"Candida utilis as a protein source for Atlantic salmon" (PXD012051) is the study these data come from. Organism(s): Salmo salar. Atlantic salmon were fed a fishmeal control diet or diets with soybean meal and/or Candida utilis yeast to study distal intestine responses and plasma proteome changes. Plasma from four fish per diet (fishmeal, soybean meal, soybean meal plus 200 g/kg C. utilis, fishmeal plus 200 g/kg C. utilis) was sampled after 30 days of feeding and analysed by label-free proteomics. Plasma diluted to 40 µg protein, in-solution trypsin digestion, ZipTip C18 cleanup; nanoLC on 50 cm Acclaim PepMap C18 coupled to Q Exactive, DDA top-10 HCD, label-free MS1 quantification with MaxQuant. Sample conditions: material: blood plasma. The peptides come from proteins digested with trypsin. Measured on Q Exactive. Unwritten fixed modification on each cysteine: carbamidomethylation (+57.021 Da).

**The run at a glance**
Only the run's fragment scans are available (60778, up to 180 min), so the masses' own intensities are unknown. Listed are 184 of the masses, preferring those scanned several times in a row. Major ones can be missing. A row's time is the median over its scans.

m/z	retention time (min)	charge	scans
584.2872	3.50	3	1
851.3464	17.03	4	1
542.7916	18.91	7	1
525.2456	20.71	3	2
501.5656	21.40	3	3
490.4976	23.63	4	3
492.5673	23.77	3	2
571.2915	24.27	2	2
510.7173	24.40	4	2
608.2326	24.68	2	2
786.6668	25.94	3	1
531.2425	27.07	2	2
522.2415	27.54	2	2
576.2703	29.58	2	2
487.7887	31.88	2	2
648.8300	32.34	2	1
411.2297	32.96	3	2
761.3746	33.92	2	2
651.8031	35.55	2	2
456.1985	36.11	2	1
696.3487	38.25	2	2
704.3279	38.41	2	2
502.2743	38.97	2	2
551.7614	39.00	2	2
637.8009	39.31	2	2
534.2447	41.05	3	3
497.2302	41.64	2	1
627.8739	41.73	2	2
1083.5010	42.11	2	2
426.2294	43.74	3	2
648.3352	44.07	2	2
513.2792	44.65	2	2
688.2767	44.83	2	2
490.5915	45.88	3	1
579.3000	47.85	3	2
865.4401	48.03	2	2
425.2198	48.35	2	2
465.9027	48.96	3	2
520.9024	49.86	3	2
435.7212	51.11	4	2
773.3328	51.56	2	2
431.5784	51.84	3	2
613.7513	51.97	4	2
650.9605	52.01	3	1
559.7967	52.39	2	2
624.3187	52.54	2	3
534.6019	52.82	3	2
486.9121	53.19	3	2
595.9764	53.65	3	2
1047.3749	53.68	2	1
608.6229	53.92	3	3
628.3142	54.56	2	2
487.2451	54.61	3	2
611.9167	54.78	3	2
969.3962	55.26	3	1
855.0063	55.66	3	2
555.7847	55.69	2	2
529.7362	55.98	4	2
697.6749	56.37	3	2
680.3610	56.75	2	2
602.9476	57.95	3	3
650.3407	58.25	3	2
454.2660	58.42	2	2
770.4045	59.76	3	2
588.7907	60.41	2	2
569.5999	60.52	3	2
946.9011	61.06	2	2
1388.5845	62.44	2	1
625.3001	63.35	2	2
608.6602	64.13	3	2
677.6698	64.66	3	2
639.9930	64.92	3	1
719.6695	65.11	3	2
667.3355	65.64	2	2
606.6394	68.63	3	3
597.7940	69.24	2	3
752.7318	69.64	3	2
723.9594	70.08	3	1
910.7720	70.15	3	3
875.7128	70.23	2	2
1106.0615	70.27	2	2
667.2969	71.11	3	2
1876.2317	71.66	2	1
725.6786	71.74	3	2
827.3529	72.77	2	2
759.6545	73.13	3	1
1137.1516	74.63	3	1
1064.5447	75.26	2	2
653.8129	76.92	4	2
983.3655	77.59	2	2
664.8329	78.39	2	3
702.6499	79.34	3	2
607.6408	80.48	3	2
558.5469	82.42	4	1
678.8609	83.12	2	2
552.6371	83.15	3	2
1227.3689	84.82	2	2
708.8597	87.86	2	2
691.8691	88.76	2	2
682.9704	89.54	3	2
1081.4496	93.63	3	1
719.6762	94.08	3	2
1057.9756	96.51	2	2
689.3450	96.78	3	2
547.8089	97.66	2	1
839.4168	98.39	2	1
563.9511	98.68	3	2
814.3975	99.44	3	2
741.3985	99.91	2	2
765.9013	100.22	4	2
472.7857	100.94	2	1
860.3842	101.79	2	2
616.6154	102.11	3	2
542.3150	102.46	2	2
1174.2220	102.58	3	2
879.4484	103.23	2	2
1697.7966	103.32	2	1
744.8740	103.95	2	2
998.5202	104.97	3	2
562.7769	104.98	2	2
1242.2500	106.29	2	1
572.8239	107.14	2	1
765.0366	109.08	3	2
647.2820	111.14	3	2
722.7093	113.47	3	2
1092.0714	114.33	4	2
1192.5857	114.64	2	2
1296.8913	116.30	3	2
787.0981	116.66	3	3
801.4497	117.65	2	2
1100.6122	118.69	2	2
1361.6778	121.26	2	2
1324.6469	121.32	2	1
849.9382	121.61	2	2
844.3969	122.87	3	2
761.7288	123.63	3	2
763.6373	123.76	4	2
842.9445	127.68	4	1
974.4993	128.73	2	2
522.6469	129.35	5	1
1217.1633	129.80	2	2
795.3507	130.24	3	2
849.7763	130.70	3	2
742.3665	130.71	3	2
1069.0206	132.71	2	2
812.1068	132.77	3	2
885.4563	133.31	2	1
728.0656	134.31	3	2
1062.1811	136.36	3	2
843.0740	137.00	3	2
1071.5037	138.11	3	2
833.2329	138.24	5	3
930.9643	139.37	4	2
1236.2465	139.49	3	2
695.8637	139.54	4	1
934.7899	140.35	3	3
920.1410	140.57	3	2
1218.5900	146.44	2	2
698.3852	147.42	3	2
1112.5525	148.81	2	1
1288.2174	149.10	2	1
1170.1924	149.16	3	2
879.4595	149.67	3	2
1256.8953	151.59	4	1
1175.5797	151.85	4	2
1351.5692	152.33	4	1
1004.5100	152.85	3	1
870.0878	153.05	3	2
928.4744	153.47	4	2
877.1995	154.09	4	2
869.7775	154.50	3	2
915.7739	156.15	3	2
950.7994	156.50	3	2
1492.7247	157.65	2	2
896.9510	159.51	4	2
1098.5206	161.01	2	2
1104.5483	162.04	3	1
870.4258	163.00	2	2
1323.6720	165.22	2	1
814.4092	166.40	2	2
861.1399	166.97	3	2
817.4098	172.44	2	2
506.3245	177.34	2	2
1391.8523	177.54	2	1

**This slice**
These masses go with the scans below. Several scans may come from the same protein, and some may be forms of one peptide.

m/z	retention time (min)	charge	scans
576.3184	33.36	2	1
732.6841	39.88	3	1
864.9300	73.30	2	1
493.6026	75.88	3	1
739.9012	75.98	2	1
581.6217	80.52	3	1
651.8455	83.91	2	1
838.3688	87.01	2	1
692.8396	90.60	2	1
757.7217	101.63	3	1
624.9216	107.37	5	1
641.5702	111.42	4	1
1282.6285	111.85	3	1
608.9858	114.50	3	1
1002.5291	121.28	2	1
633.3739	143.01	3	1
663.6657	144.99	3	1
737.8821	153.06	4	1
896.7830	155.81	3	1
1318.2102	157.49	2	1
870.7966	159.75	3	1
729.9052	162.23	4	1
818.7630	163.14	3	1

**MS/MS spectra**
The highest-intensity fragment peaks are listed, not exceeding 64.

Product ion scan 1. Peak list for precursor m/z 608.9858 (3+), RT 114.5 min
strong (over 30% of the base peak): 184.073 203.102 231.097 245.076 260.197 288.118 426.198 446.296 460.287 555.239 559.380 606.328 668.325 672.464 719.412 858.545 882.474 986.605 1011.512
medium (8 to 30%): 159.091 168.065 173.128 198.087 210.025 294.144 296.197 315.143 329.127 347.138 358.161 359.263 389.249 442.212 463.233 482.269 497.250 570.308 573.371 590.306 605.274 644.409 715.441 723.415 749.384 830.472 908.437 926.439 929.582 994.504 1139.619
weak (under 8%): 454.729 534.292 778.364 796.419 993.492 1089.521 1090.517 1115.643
Annotation: y2 (260.197), y3 (359.263), y4 (446.296), y5 (606.328), y6 (719.412), y7 (882.474), y8 (1011.512), y9 (1139.619), y9++ (570.308), y8-H2O (993.492), y8-NH3 (994.504), y8-H2O++ (497.250), b2-H2O (198.087), b4-H2O (426.198), b5-H2O (555.239), b6-H2O (668.325), b7-H2O (796.419), b8-NH3 (926.439), b8-H2O++ (463.233), b9-NH3 (1089.521), internal CSV-H2O (329.127), internal CSV (347.138), internal IDE (358.161), internal LKEY (534.292), b9-NH3 isotope (1090.517)
ID: QSIDELKEYICSVIK (99%)

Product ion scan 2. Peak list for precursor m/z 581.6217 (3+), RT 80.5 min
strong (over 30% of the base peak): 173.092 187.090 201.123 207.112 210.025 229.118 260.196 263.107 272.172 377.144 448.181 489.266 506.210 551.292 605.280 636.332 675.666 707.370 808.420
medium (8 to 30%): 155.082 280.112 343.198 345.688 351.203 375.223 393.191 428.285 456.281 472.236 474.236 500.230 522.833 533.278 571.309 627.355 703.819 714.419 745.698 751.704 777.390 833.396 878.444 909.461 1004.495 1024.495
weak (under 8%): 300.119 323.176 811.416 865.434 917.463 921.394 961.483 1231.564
Annotation: y2 (260.196), y3 (375.223), y4 (489.266), y5 (636.332), y6 (707.370), y7 (808.420), y8 (909.461), y9 (1024.495), b4 (506.210), b5 (605.280), b7 (833.396), y4-NH3 (472.236), b3-H2O++ (187.090), internal KDV (343.198), internal FND (377.144), internal AFND (448.181), internal KDVI (456.281), internal MKDV (474.236)
ID: MMKDVIDTTAFNDIK as its M+1 isotope (99%)

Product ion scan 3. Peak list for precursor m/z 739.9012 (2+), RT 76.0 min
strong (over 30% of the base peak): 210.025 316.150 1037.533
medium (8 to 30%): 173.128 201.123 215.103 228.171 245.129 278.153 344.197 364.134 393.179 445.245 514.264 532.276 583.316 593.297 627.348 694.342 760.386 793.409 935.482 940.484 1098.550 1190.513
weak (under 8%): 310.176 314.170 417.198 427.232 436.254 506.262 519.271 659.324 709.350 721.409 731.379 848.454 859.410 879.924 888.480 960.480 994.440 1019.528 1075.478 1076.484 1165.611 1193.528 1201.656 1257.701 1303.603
Annotation: y2 (278.153), y3 (393.179), y4 (506.262), y5 (593.297), y6 (694.342), y7 (793.409), y8 (940.484), y9 (1037.533), y9++ (519.271), y10 (1165.611), y10++ (583.316), b2 (215.103), b3 (314.170), b11 (1201.656), y9-H2O (1019.528), prec-NH3++ (731.379), internal VT-CO (173.128), internal VT (201.123), internal VK (228.171), internal PF (245.129), internal SID (316.150), internal PFV (344.197), internal TSID (417.198), internal PFVT (445.245), internal PFVTS (532.276)
ID: VDVKPFVTSIDMK (99%)

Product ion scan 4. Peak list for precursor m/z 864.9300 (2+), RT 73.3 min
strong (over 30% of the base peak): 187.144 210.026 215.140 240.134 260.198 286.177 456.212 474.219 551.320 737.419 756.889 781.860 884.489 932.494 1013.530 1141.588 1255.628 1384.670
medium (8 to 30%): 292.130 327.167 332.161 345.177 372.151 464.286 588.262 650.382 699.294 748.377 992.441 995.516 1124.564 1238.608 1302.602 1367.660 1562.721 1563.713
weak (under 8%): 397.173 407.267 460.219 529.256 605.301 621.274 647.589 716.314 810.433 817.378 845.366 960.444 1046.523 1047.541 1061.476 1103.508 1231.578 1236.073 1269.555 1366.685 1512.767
Annotation: y2 (260.198), y3 (407.267), y4 (464.286), y5 (551.320), y6 (650.382), y7 (737.419), y8 (884.489), y9 (1013.530), y10 (1141.588), y11 (1255.628), y12 (1384.670), y13 (1512.767), y13++ (756.889), b3 (345.177), b4 (474.219), b5 (588.262), b6 (716.314), b7 (845.366), b8 (992.441), y9-H2O (995.516), y10-NH3 (1124.564), y11-NH3 (1238.608), y12-NH3 (1367.660), y13-NH3++ (748.377), b3-H2O (327.167), b4-H2O (456.212), b6-NH3 (699.294), internal SGF (292.130), internal ENQ (372.151)
ID: SEKENQEFSVSGFLK (99%)

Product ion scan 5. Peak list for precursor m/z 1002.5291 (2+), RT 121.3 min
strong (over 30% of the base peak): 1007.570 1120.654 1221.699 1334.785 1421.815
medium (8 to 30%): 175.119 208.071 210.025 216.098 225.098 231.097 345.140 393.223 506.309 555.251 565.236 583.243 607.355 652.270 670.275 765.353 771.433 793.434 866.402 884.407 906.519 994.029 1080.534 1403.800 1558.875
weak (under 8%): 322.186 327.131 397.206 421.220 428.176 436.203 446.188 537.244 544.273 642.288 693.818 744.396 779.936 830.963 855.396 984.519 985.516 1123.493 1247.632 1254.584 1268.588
Annotation: y1 (175.119), y2 (322.186), y3 (393.223), y4 (506.309), y5 (607.355), y6 (793.434), y7 (906.519), y8 (1007.570), y9 (1120.654), y10 (1221.699), y11 (1334.785), y12 (1421.815), y13 (1558.875), y13++ (779.936), b2 (231.097), b3 (345.140), b4 (446.188), b5 (583.243), b6 (670.275), b8 (884.407), y12-H2O (1403.800), y13-NH3++ (771.433), b3-H2O (327.131), b4-H2O (428.176), b5-H2O (565.236), b6-H2O (652.270), b7-H2O (765.353), b8-H2O (866.402), b10-H2O (1080.534), a5 (555.251), a6 (642.288), internal NT (216.098), internal HS (225.098)
ID: TENTHSLTLTLWTLAFR (99%)

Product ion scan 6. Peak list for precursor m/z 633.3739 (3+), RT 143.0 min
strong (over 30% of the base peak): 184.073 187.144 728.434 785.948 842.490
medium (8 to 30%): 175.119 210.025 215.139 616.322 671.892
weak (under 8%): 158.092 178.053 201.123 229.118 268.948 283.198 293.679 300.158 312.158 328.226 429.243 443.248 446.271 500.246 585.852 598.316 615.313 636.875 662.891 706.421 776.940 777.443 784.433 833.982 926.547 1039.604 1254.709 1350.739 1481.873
Annotation: y1 (175.119), y4 (446.271), y10++ (585.852), y12++ (671.892), y13++ (728.434), y14++ (785.948), y15++ (842.490), b2 (215.139), b3 (328.226), b4 (443.248), y1-NH3 (158.092), y4-NH3 (429.243), y8-NH3 (926.547), y11-NH3 (1254.709), y12-H2O++ (662.891), y14-H2O++ (776.940), y15-NH3++ (833.982), a2 (187.144), internal TV (201.123), internal ID (229.118), y14-H2O++ isotope (777.443)
ID: TLIDIATNIRDLIATVR (90%)

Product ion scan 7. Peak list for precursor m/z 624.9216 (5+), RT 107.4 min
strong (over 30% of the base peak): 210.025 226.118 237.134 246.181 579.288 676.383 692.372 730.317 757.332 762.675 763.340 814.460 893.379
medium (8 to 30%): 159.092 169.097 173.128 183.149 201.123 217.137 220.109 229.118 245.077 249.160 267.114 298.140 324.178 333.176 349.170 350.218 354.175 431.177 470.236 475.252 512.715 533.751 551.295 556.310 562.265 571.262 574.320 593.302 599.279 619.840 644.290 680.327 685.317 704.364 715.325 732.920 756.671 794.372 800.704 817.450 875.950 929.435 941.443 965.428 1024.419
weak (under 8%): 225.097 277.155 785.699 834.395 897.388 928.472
Annotation: y2 (246.181), y4 (475.252), y5 (574.320), b2 (237.134), b3 (350.218), b5 (579.288), b6 (692.372), y5-H2O (556.310), y8-NH3 (928.472), b5-NH3 (562.265), a5 (551.295), internal PQQ (354.175)
ID: VHLDNLPQQVSHFMADIDLENKVNDVK as its M+2 isotope (70%); or VHLDNLPQQVSHFMADIDLEN(deam)KVNDVK as its M+1 isotope (15%)
Deamidation and a 13C precursor both add about 1 Da.

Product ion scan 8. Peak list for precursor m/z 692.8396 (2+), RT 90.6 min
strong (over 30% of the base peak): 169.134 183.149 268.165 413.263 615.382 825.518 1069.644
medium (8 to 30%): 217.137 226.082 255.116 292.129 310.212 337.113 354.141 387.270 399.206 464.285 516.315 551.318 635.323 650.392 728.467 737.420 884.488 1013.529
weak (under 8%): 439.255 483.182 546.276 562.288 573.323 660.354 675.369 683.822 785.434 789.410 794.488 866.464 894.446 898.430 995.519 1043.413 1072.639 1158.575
Relative to scan 4, this peptide measures about 344.18 Da lighter. The peaks in common include scan 4's y4, y5, y6, y7, y8 and y9.
Annotation: y4 (464.285), y5 (551.318), y6 (650.392), y7 (737.420), y8 (884.488), y9 (1013.529), y9-H2O (995.519), y10-H2O++ (562.288), b2-H2O (226.082), b3-H2O (354.141), b4-H2O (483.182), internal SGF (292.129)
ID: ENQEFSVSGFLK (99%)

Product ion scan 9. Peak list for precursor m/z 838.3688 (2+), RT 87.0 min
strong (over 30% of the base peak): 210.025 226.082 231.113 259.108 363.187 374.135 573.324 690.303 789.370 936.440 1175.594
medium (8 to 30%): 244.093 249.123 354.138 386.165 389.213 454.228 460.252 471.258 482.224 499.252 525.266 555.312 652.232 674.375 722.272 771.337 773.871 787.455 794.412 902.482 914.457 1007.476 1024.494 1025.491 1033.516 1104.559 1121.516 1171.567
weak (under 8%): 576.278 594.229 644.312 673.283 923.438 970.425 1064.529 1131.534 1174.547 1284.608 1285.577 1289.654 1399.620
Annotation: y3 (389.213), y4 (460.252), y6 (690.303), y7 (789.370), y8 (936.440), y9 (1007.476), y10 (1121.516), y12 (1399.620), y6-NH3 (673.283), b2-H2O (259.108), b3-H2O (374.135), b5-NH3 (652.232), b6-H2O (722.272), a2 (249.123)
ID: EFDYNAFVDDANQK (99%)
Further peaks fit a co-eluting peptide: AAENIAAMDLTPITDK, charge 2, m/z 837.42; its peaks: y3 (363.187), b4 (386.165), b5 (499.252), y5 (573.324), y7 (787.455), y8 (902.482), y9 (1033.516), y10 (1104.559), y11 (1175.594)

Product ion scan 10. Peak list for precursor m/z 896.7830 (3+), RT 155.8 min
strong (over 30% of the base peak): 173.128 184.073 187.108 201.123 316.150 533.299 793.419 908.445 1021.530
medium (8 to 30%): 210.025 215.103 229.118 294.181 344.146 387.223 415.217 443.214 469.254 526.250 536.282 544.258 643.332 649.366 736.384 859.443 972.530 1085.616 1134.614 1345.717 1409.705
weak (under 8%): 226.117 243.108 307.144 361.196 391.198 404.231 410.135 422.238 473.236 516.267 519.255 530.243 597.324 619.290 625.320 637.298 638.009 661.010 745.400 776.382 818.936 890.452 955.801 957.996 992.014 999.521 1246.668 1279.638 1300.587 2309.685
Annotation: y2 (294.181), y3 (422.238), y4 (536.282), y5 (649.366), y7 (793.419), y8 (908.445), y9 (1021.530), y10 (1134.614), y12 (1409.705), y14++ (818.936), b2 (201.123), b3 (316.150), b4 (415.217), b5 (544.258), b6 (643.332), y3-H2O (404.231), y4-NH3 (519.255), y12-CH4SO (1345.717), b5-H2O (526.250), b6-H2O (625.320), a2 (173.128), a4 (387.223), a5 (516.267), internal DV-CO (187.108), internal DV (215.103), internal ID (229.118), internal NQ (243.108), internal DVE (344.146), internal MYD (410.135), internal DVEV (443.214)
ID: SIDVEVMYDKVM(ox)QLLDGSINQFK (99%)

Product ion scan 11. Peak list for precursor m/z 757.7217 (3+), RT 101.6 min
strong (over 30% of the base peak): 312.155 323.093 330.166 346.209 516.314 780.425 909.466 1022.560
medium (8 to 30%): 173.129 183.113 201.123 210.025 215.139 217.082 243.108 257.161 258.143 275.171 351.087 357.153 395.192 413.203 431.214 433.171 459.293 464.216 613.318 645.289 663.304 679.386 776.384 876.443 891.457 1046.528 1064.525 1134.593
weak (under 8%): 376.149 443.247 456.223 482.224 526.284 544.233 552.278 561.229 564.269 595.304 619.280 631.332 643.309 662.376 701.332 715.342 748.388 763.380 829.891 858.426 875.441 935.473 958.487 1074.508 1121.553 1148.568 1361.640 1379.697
Annotation: y2 (275.171), y3 (346.209), y4 (459.293), y5 (516.314), y7 (780.425), y8 (909.466), y9 (1022.560), b2 (201.123), b3 (330.166), b4 (443.247), b6 (631.332), b10 (1121.553), y2-H2O (257.161), y2-NH3 (258.143), y8-H2O (891.457), b2-H2O (183.113), b3-H2O (312.155), b5-H2O (526.284), b6-H2O (613.318), b7-H2O (776.384), a2 (173.129), internal LT (215.139), internal SE (217.082), internal NQ (243.108), internal NNQ (357.153), internal SELT (431.214), internal VNNQ (456.223), internal SYVN (464.216)
ID: ISELTSYVNNQIETYGIAQK (99%)

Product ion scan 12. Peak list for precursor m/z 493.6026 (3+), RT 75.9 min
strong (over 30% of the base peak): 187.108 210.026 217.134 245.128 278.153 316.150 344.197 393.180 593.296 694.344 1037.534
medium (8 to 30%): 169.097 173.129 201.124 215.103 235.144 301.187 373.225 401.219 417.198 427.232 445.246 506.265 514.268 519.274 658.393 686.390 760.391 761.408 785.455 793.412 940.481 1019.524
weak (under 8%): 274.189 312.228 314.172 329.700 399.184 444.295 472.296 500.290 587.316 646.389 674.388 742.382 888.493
The same neutral mass as scan 3, in a different charge state and at about the same time. Recurring here: that scan's y3, y4, y5, y6, y7, y8, y9 and y9++.
Annotation: y2 (278.153), y3 (393.180), y4 (506.265), y5 (593.296), y6 (694.344), y7 (793.412), y8 (940.481), y9 (1037.534), y9++ (519.274), b2 (215.103), b3 (314.172), b6 (686.390), b7 (785.455), y9-H2O (1019.524), a2 (187.108), a6 (658.393), internal VT-CO (173.129), internal VT (201.124), internal PF-CO (217.134), internal PF (245.128), internal SID (316.150), internal PFV (344.197), internal KPF (373.225), internal TSID (417.198), internal PFVT (445.246)
ID: VDVKPFVTSIDMK (99%)

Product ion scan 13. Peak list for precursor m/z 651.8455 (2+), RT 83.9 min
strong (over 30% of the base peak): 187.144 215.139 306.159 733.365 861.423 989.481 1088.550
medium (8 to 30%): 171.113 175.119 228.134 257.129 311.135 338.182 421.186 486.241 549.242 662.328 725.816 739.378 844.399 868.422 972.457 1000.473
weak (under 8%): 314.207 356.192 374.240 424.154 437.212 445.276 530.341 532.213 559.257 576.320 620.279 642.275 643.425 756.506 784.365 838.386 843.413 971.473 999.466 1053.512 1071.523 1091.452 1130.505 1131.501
Annotation: y1 (175.119), y2 (306.159), y3 (421.186), y4 (549.242), y5 (662.328), y6 (733.365), y7 (861.423), y8 (989.481), y9 (1088.550), b2 (215.139), b3 (314.207), y4-NH3 (532.213), y7-H2O (843.413), y7-NH3 (844.399), y8-H2O (971.473), y8-NH3 (972.457), y8-H2O++ (486.241), y9-NH3 (1071.523), a2 (187.144), internal VQ (228.134), internal VQQ (356.192)
ID: TIVQQALQDMR (99%)

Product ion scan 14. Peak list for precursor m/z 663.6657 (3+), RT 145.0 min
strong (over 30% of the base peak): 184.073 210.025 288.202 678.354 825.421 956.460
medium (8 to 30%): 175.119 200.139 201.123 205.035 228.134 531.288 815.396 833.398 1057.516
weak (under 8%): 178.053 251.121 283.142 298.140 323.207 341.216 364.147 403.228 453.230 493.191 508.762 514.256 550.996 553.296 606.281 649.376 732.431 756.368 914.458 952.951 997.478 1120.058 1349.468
Annotation: y1 (175.119), y2 (288.202), y3 (403.228), y4 (531.288), y5 (678.354), y6 (825.421), y7 (956.460), y8 (1057.516), b2 (228.134), b3 (341.216), b7 (833.398), y4-NH3 (514.256), b3-H2O (323.207), b4-NH3 (453.230), b5-H2O (553.296), b7-H2O (815.396), b8-H2O (914.458), a2 (200.139), internal VT (201.123), internal TFD (364.147), internal ETFD (493.191)
ID: QVIETFDVTMFFQDLR (99%)

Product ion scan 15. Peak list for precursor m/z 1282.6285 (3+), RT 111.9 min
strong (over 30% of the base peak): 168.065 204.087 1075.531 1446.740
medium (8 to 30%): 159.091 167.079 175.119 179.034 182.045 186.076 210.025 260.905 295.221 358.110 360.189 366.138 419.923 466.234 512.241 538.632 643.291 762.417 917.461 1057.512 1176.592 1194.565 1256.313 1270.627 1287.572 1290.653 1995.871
Annotation: y6 (762.417), y9 (1075.531), y10 (1176.592), b5 (512.241), b6 (643.291), b11 (1287.572), b18 (1995.871), y9-H2O (1057.512), y23-H2O++ (1270.627), immonium W (159.091)
ID: ATTTHMLESWESAAHLDNKFDGLLTPSEQSLTWK as its M+1 isotope (55%)

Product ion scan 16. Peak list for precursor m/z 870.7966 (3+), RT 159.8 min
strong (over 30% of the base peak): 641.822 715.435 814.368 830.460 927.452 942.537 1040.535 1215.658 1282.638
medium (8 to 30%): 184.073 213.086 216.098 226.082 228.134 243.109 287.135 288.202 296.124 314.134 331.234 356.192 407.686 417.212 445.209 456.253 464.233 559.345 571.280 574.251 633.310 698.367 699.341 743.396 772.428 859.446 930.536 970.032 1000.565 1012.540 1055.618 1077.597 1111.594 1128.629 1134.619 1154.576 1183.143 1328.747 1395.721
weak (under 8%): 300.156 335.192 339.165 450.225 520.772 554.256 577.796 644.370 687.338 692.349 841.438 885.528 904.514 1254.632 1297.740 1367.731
Annotation: y3 (331.234), y5 (559.345), y7 (715.435), y8 (830.460), y10 (1000.565), y11 (1128.629), y12 (1215.658), y13 (1328.747), b4 (456.253), b5 (571.280), b6 (699.341), b7 (814.368), b7++ (407.686), b8 (927.452), b8++ (464.233), b9 (1040.535), b9++ (520.772), b10 (1154.576), b10++ (577.796), b11 (1282.638), b11++ (641.822), b12 (1395.721), b12++ (698.367), y11-NH3 (1111.594), b5-NH3 (554.256), b11-NH3++ (633.310), a9 (1012.540), a12 (1367.731), internal SQ (216.098), internal LN (228.134), internal NQ (243.109), internal SQA (287.135), internal VAE (300.156), internal LNQ (356.192)
ID: RVAEDQDILNQISQAVDGVLDALK (99%)

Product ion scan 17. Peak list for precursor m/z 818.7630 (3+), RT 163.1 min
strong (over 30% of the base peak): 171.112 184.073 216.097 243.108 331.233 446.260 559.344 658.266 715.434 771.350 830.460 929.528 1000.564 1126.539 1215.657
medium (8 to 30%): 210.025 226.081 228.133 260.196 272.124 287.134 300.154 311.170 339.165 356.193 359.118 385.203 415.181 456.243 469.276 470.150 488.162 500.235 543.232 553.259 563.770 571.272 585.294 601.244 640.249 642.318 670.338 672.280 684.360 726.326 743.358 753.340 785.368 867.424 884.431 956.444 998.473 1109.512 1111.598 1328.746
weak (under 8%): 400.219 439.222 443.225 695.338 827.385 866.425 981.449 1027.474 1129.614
Against scan 16, the neutral mass is about 156.10 Da lighter. The peaks in common include that scan's y3, y5, y7, y8, y10, y12 and y13. Moved by the same mass: that scan's b4 to 300.154 (b3 here), b5 to 415.181 (b4 here), b7 to 658.266 (b6 here), b8 to 771.350 (b7 here), b9 to 884.431 (b8 here).
Annotation: y2 (260.196), y3 (331.233), y4 (446.260), y5 (559.344), y7 (715.434), y8 (830.460), y9 (929.528), y10 (1000.564), y12 (1215.657), y13 (1328.746), b2 (171.112), b3 (300.154), b4 (415.181), b6 (658.266), b7 (771.350), b8 (884.431), b9 (998.473), b10 (1126.539), y11-NH3 (1111.598), b6-H2O (640.249), b7-H2O (753.340), b8-H2O (866.425), b9-NH3 (981.449), b10-NH3 (1109.512), a7 (743.358), internal SQ (216.097), internal LN (228.133), internal NQ (243.108), internal VDG (272.124), internal SQA (287.134), internal LNQ (356.193), internal DQD (359.118), internal ISQA (400.219), internal NQIS (443.225), internal DILN (456.243), internal ILNQ (469.276), internal EDQD (488.162)
ID: VAEDQDILNQISQAVDGVLDALK (99%)

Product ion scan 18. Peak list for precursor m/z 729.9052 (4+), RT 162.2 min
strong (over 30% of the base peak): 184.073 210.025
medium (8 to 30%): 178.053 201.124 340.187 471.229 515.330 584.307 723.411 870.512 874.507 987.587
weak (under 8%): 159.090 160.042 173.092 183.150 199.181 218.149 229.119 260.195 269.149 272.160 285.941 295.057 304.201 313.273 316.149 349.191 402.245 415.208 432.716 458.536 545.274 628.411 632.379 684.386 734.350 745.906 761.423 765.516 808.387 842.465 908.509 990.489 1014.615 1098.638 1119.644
Annotation: y4 (402.245), y5 (515.330), y6 (628.411), y8 (870.512), y10 (1098.638), y16++ (908.509), b2 (173.092), b3 (272.160), b9 (842.465)
ID: TAVVSALEAMQQYIISLDINQLIGGLR (90%)

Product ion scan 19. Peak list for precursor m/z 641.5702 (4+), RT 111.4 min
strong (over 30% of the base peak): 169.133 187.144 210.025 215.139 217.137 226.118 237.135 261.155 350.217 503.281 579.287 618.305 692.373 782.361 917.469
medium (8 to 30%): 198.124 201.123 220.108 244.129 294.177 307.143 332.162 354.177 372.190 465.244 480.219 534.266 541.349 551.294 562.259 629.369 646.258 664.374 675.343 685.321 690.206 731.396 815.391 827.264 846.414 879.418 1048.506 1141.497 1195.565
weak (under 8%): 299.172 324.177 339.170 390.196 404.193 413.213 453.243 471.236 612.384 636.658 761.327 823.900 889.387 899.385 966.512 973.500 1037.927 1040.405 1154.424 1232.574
Annotation: y2 (261.155), y3 (390.196), y4 (503.281), y5 (618.305), y6 (731.396), y7 (846.414), y9 (1048.506), y10 (1195.565), b2 (237.135), b3 (350.217), b4 (465.244), b5 (579.287), b6 (692.373), b8 (917.469), b14++ (823.900), b17++ (973.500), y2-NH3 (244.129), y3-H2O (372.190), y15-NH3++ (879.418), b5-NH3 (562.259), b6-NH3 (675.343), b14-NH3++ (815.391), a5 (551.294), a6 (664.374), internal PQ-CO (198.124), internal PQ (226.118), internal PQQ (354.177), internal NLPQ (453.243), internal VSHF (471.236), internal HLDN (480.219)
ID: VHLDNLPQQVSHFMADIDLENK (99%)

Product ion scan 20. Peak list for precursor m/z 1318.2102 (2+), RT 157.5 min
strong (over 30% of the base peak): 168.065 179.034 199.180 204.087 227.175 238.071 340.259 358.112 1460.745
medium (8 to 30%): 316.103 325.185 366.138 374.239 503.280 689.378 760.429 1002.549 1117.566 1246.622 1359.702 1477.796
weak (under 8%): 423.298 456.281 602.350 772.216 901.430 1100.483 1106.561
Annotation: y3 (374.239), y4 (503.280), y5 (602.350), y6 (689.378), y7 (760.429), y9 (1002.549), y10 (1117.566), y11 (1246.622), y12 (1359.702), y13 (1460.745), b2 (227.175), b3 (340.259), a2 (199.180), internal ILTQ (456.281)
ID: LIILTQEYTVTLEDLEASVENLK as its M+1 isotope (98%)

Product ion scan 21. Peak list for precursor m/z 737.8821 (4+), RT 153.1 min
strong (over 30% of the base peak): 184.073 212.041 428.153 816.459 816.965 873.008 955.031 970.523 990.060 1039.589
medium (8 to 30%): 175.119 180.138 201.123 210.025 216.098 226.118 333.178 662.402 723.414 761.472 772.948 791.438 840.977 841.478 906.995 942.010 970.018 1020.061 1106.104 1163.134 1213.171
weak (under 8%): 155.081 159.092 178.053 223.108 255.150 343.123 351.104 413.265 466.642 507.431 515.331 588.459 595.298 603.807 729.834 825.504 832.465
Annotation: y1 (175.119), y11++ (723.414), y12++ (772.948), y13++ (816.459), y14++ (873.008), y16++ (990.060), y17++ (1039.589), b4-H2O (343.123), y13++ isotope (816.965)
ID: ASDSYTNMVAYISVQFNKLIEEIRR as its M+1 isotope (90%)

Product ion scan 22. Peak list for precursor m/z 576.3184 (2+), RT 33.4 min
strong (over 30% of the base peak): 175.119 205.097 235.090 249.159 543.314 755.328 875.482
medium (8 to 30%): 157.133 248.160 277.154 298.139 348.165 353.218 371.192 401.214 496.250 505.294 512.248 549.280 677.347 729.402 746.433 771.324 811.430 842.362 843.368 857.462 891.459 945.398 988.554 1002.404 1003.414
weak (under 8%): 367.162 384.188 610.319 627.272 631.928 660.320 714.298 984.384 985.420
Annotation: y2 (248.160), y4 (505.294), y6 (746.433), y7 (875.482), y8 (988.554), b2 (277.154), y6-NH3 (729.402), y7-H2O (857.462), a2 (249.159), internal LEQ (371.192)
ID: YLEQLKETK (90%)

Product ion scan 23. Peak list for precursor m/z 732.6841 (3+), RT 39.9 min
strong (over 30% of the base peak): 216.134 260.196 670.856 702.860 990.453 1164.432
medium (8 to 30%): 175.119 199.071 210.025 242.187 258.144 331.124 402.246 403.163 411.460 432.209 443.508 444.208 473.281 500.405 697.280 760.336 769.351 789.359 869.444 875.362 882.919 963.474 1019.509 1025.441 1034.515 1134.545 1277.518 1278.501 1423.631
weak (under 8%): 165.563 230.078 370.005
Annotation: y2 (260.196), y8 (1019.509), y9 (1134.545), y11 (1423.631), y16++ (990.453), b2 (216.134), b4 (432.209), y2-H2O (242.187), y12-NH3++ (760.336), internal TDN (331.124), internal ICE (403.163), internal TDNL (444.208)
ID: SKTDNLICEDTSYRHDIK as its M+1 isotope (90%)

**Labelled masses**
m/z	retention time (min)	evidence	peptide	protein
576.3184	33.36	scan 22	YLEQLKETK	apoba
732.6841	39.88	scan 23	SKTDNLICEDTSYRHDIK as its M+1 isotope	apoba
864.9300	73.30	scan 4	SEKENQEFSVSGFLK	apoba
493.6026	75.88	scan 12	VDVKPFVTSIDMK	apoba
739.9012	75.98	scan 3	VDVKPFVTSIDMK	apoba
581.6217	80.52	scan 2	MMKDVIDTTAFNDIK as its M+1 isotope	apoba
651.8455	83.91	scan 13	TIVQQALQDMR	apoba
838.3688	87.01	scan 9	EFDYNAFVDDANQK	apoba
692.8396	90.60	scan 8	ENQEFSVSGFLK	apoba
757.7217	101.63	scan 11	ISELTSYVNNQIETYGIAQK	apoba
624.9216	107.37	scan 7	VHLDNLPQQVSHFMADIDLENKVNDVK as its M+2 isotope (uncertain)	apoba
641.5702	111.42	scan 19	VHLDNLPQQVSHFMADIDLENK	apoba
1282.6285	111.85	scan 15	ATTTHMLESWESAAHLDNKFDGLLTPSEQSLTWK as its M+1 isotope (uncertain)	apoba, if the peptide is right
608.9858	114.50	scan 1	QSIDELKEYICSVIK	apoba
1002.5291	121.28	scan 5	TENTHSLTLTLWTLAFR	apoba
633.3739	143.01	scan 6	TLIDIATNIRDLIATVR	apoba
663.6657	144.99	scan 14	QVIETFDVTMFFQDLR	apoba
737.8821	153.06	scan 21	ASDSYTNMVAYISVQFNKLIEEIRR as its M+1 isotope	apoba
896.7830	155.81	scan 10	SIDVEVMYDKVM(ox)QLLDGSINQFK	apoba
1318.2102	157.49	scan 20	LIILTQEYTVTLEDLEASVENLK as its M+1 isotope	apoba
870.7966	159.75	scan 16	RVAEDQDILNQISQAVDGVLDALK	apoba
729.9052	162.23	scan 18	TAVVSALEAMQQYIISLDINQLIGGLR	apoba
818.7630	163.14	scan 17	VAEDQDILNQISQAVDGVLDALK	apoba

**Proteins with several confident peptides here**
- Scans 1, 2, 3, 4, 5, 6, 7, 8, 9, 10, 11, 12, 13, 14, 16, 17, 18, 19, 20, 21, 22 and 23: 21 peptides of Apolipoprotein B-100 (apoba, A0A1S3SQ44). These scans cover residues 1712-1759, 1990-2004, 2031-2084, 2087-2109, 2115-2131, 2216-2231, 2330-2352, 2358-2372, 2376-2409, 2427-2435, 2442-2467 and 2486-2533 of its 4369 residues. Scan 15 may belong here too.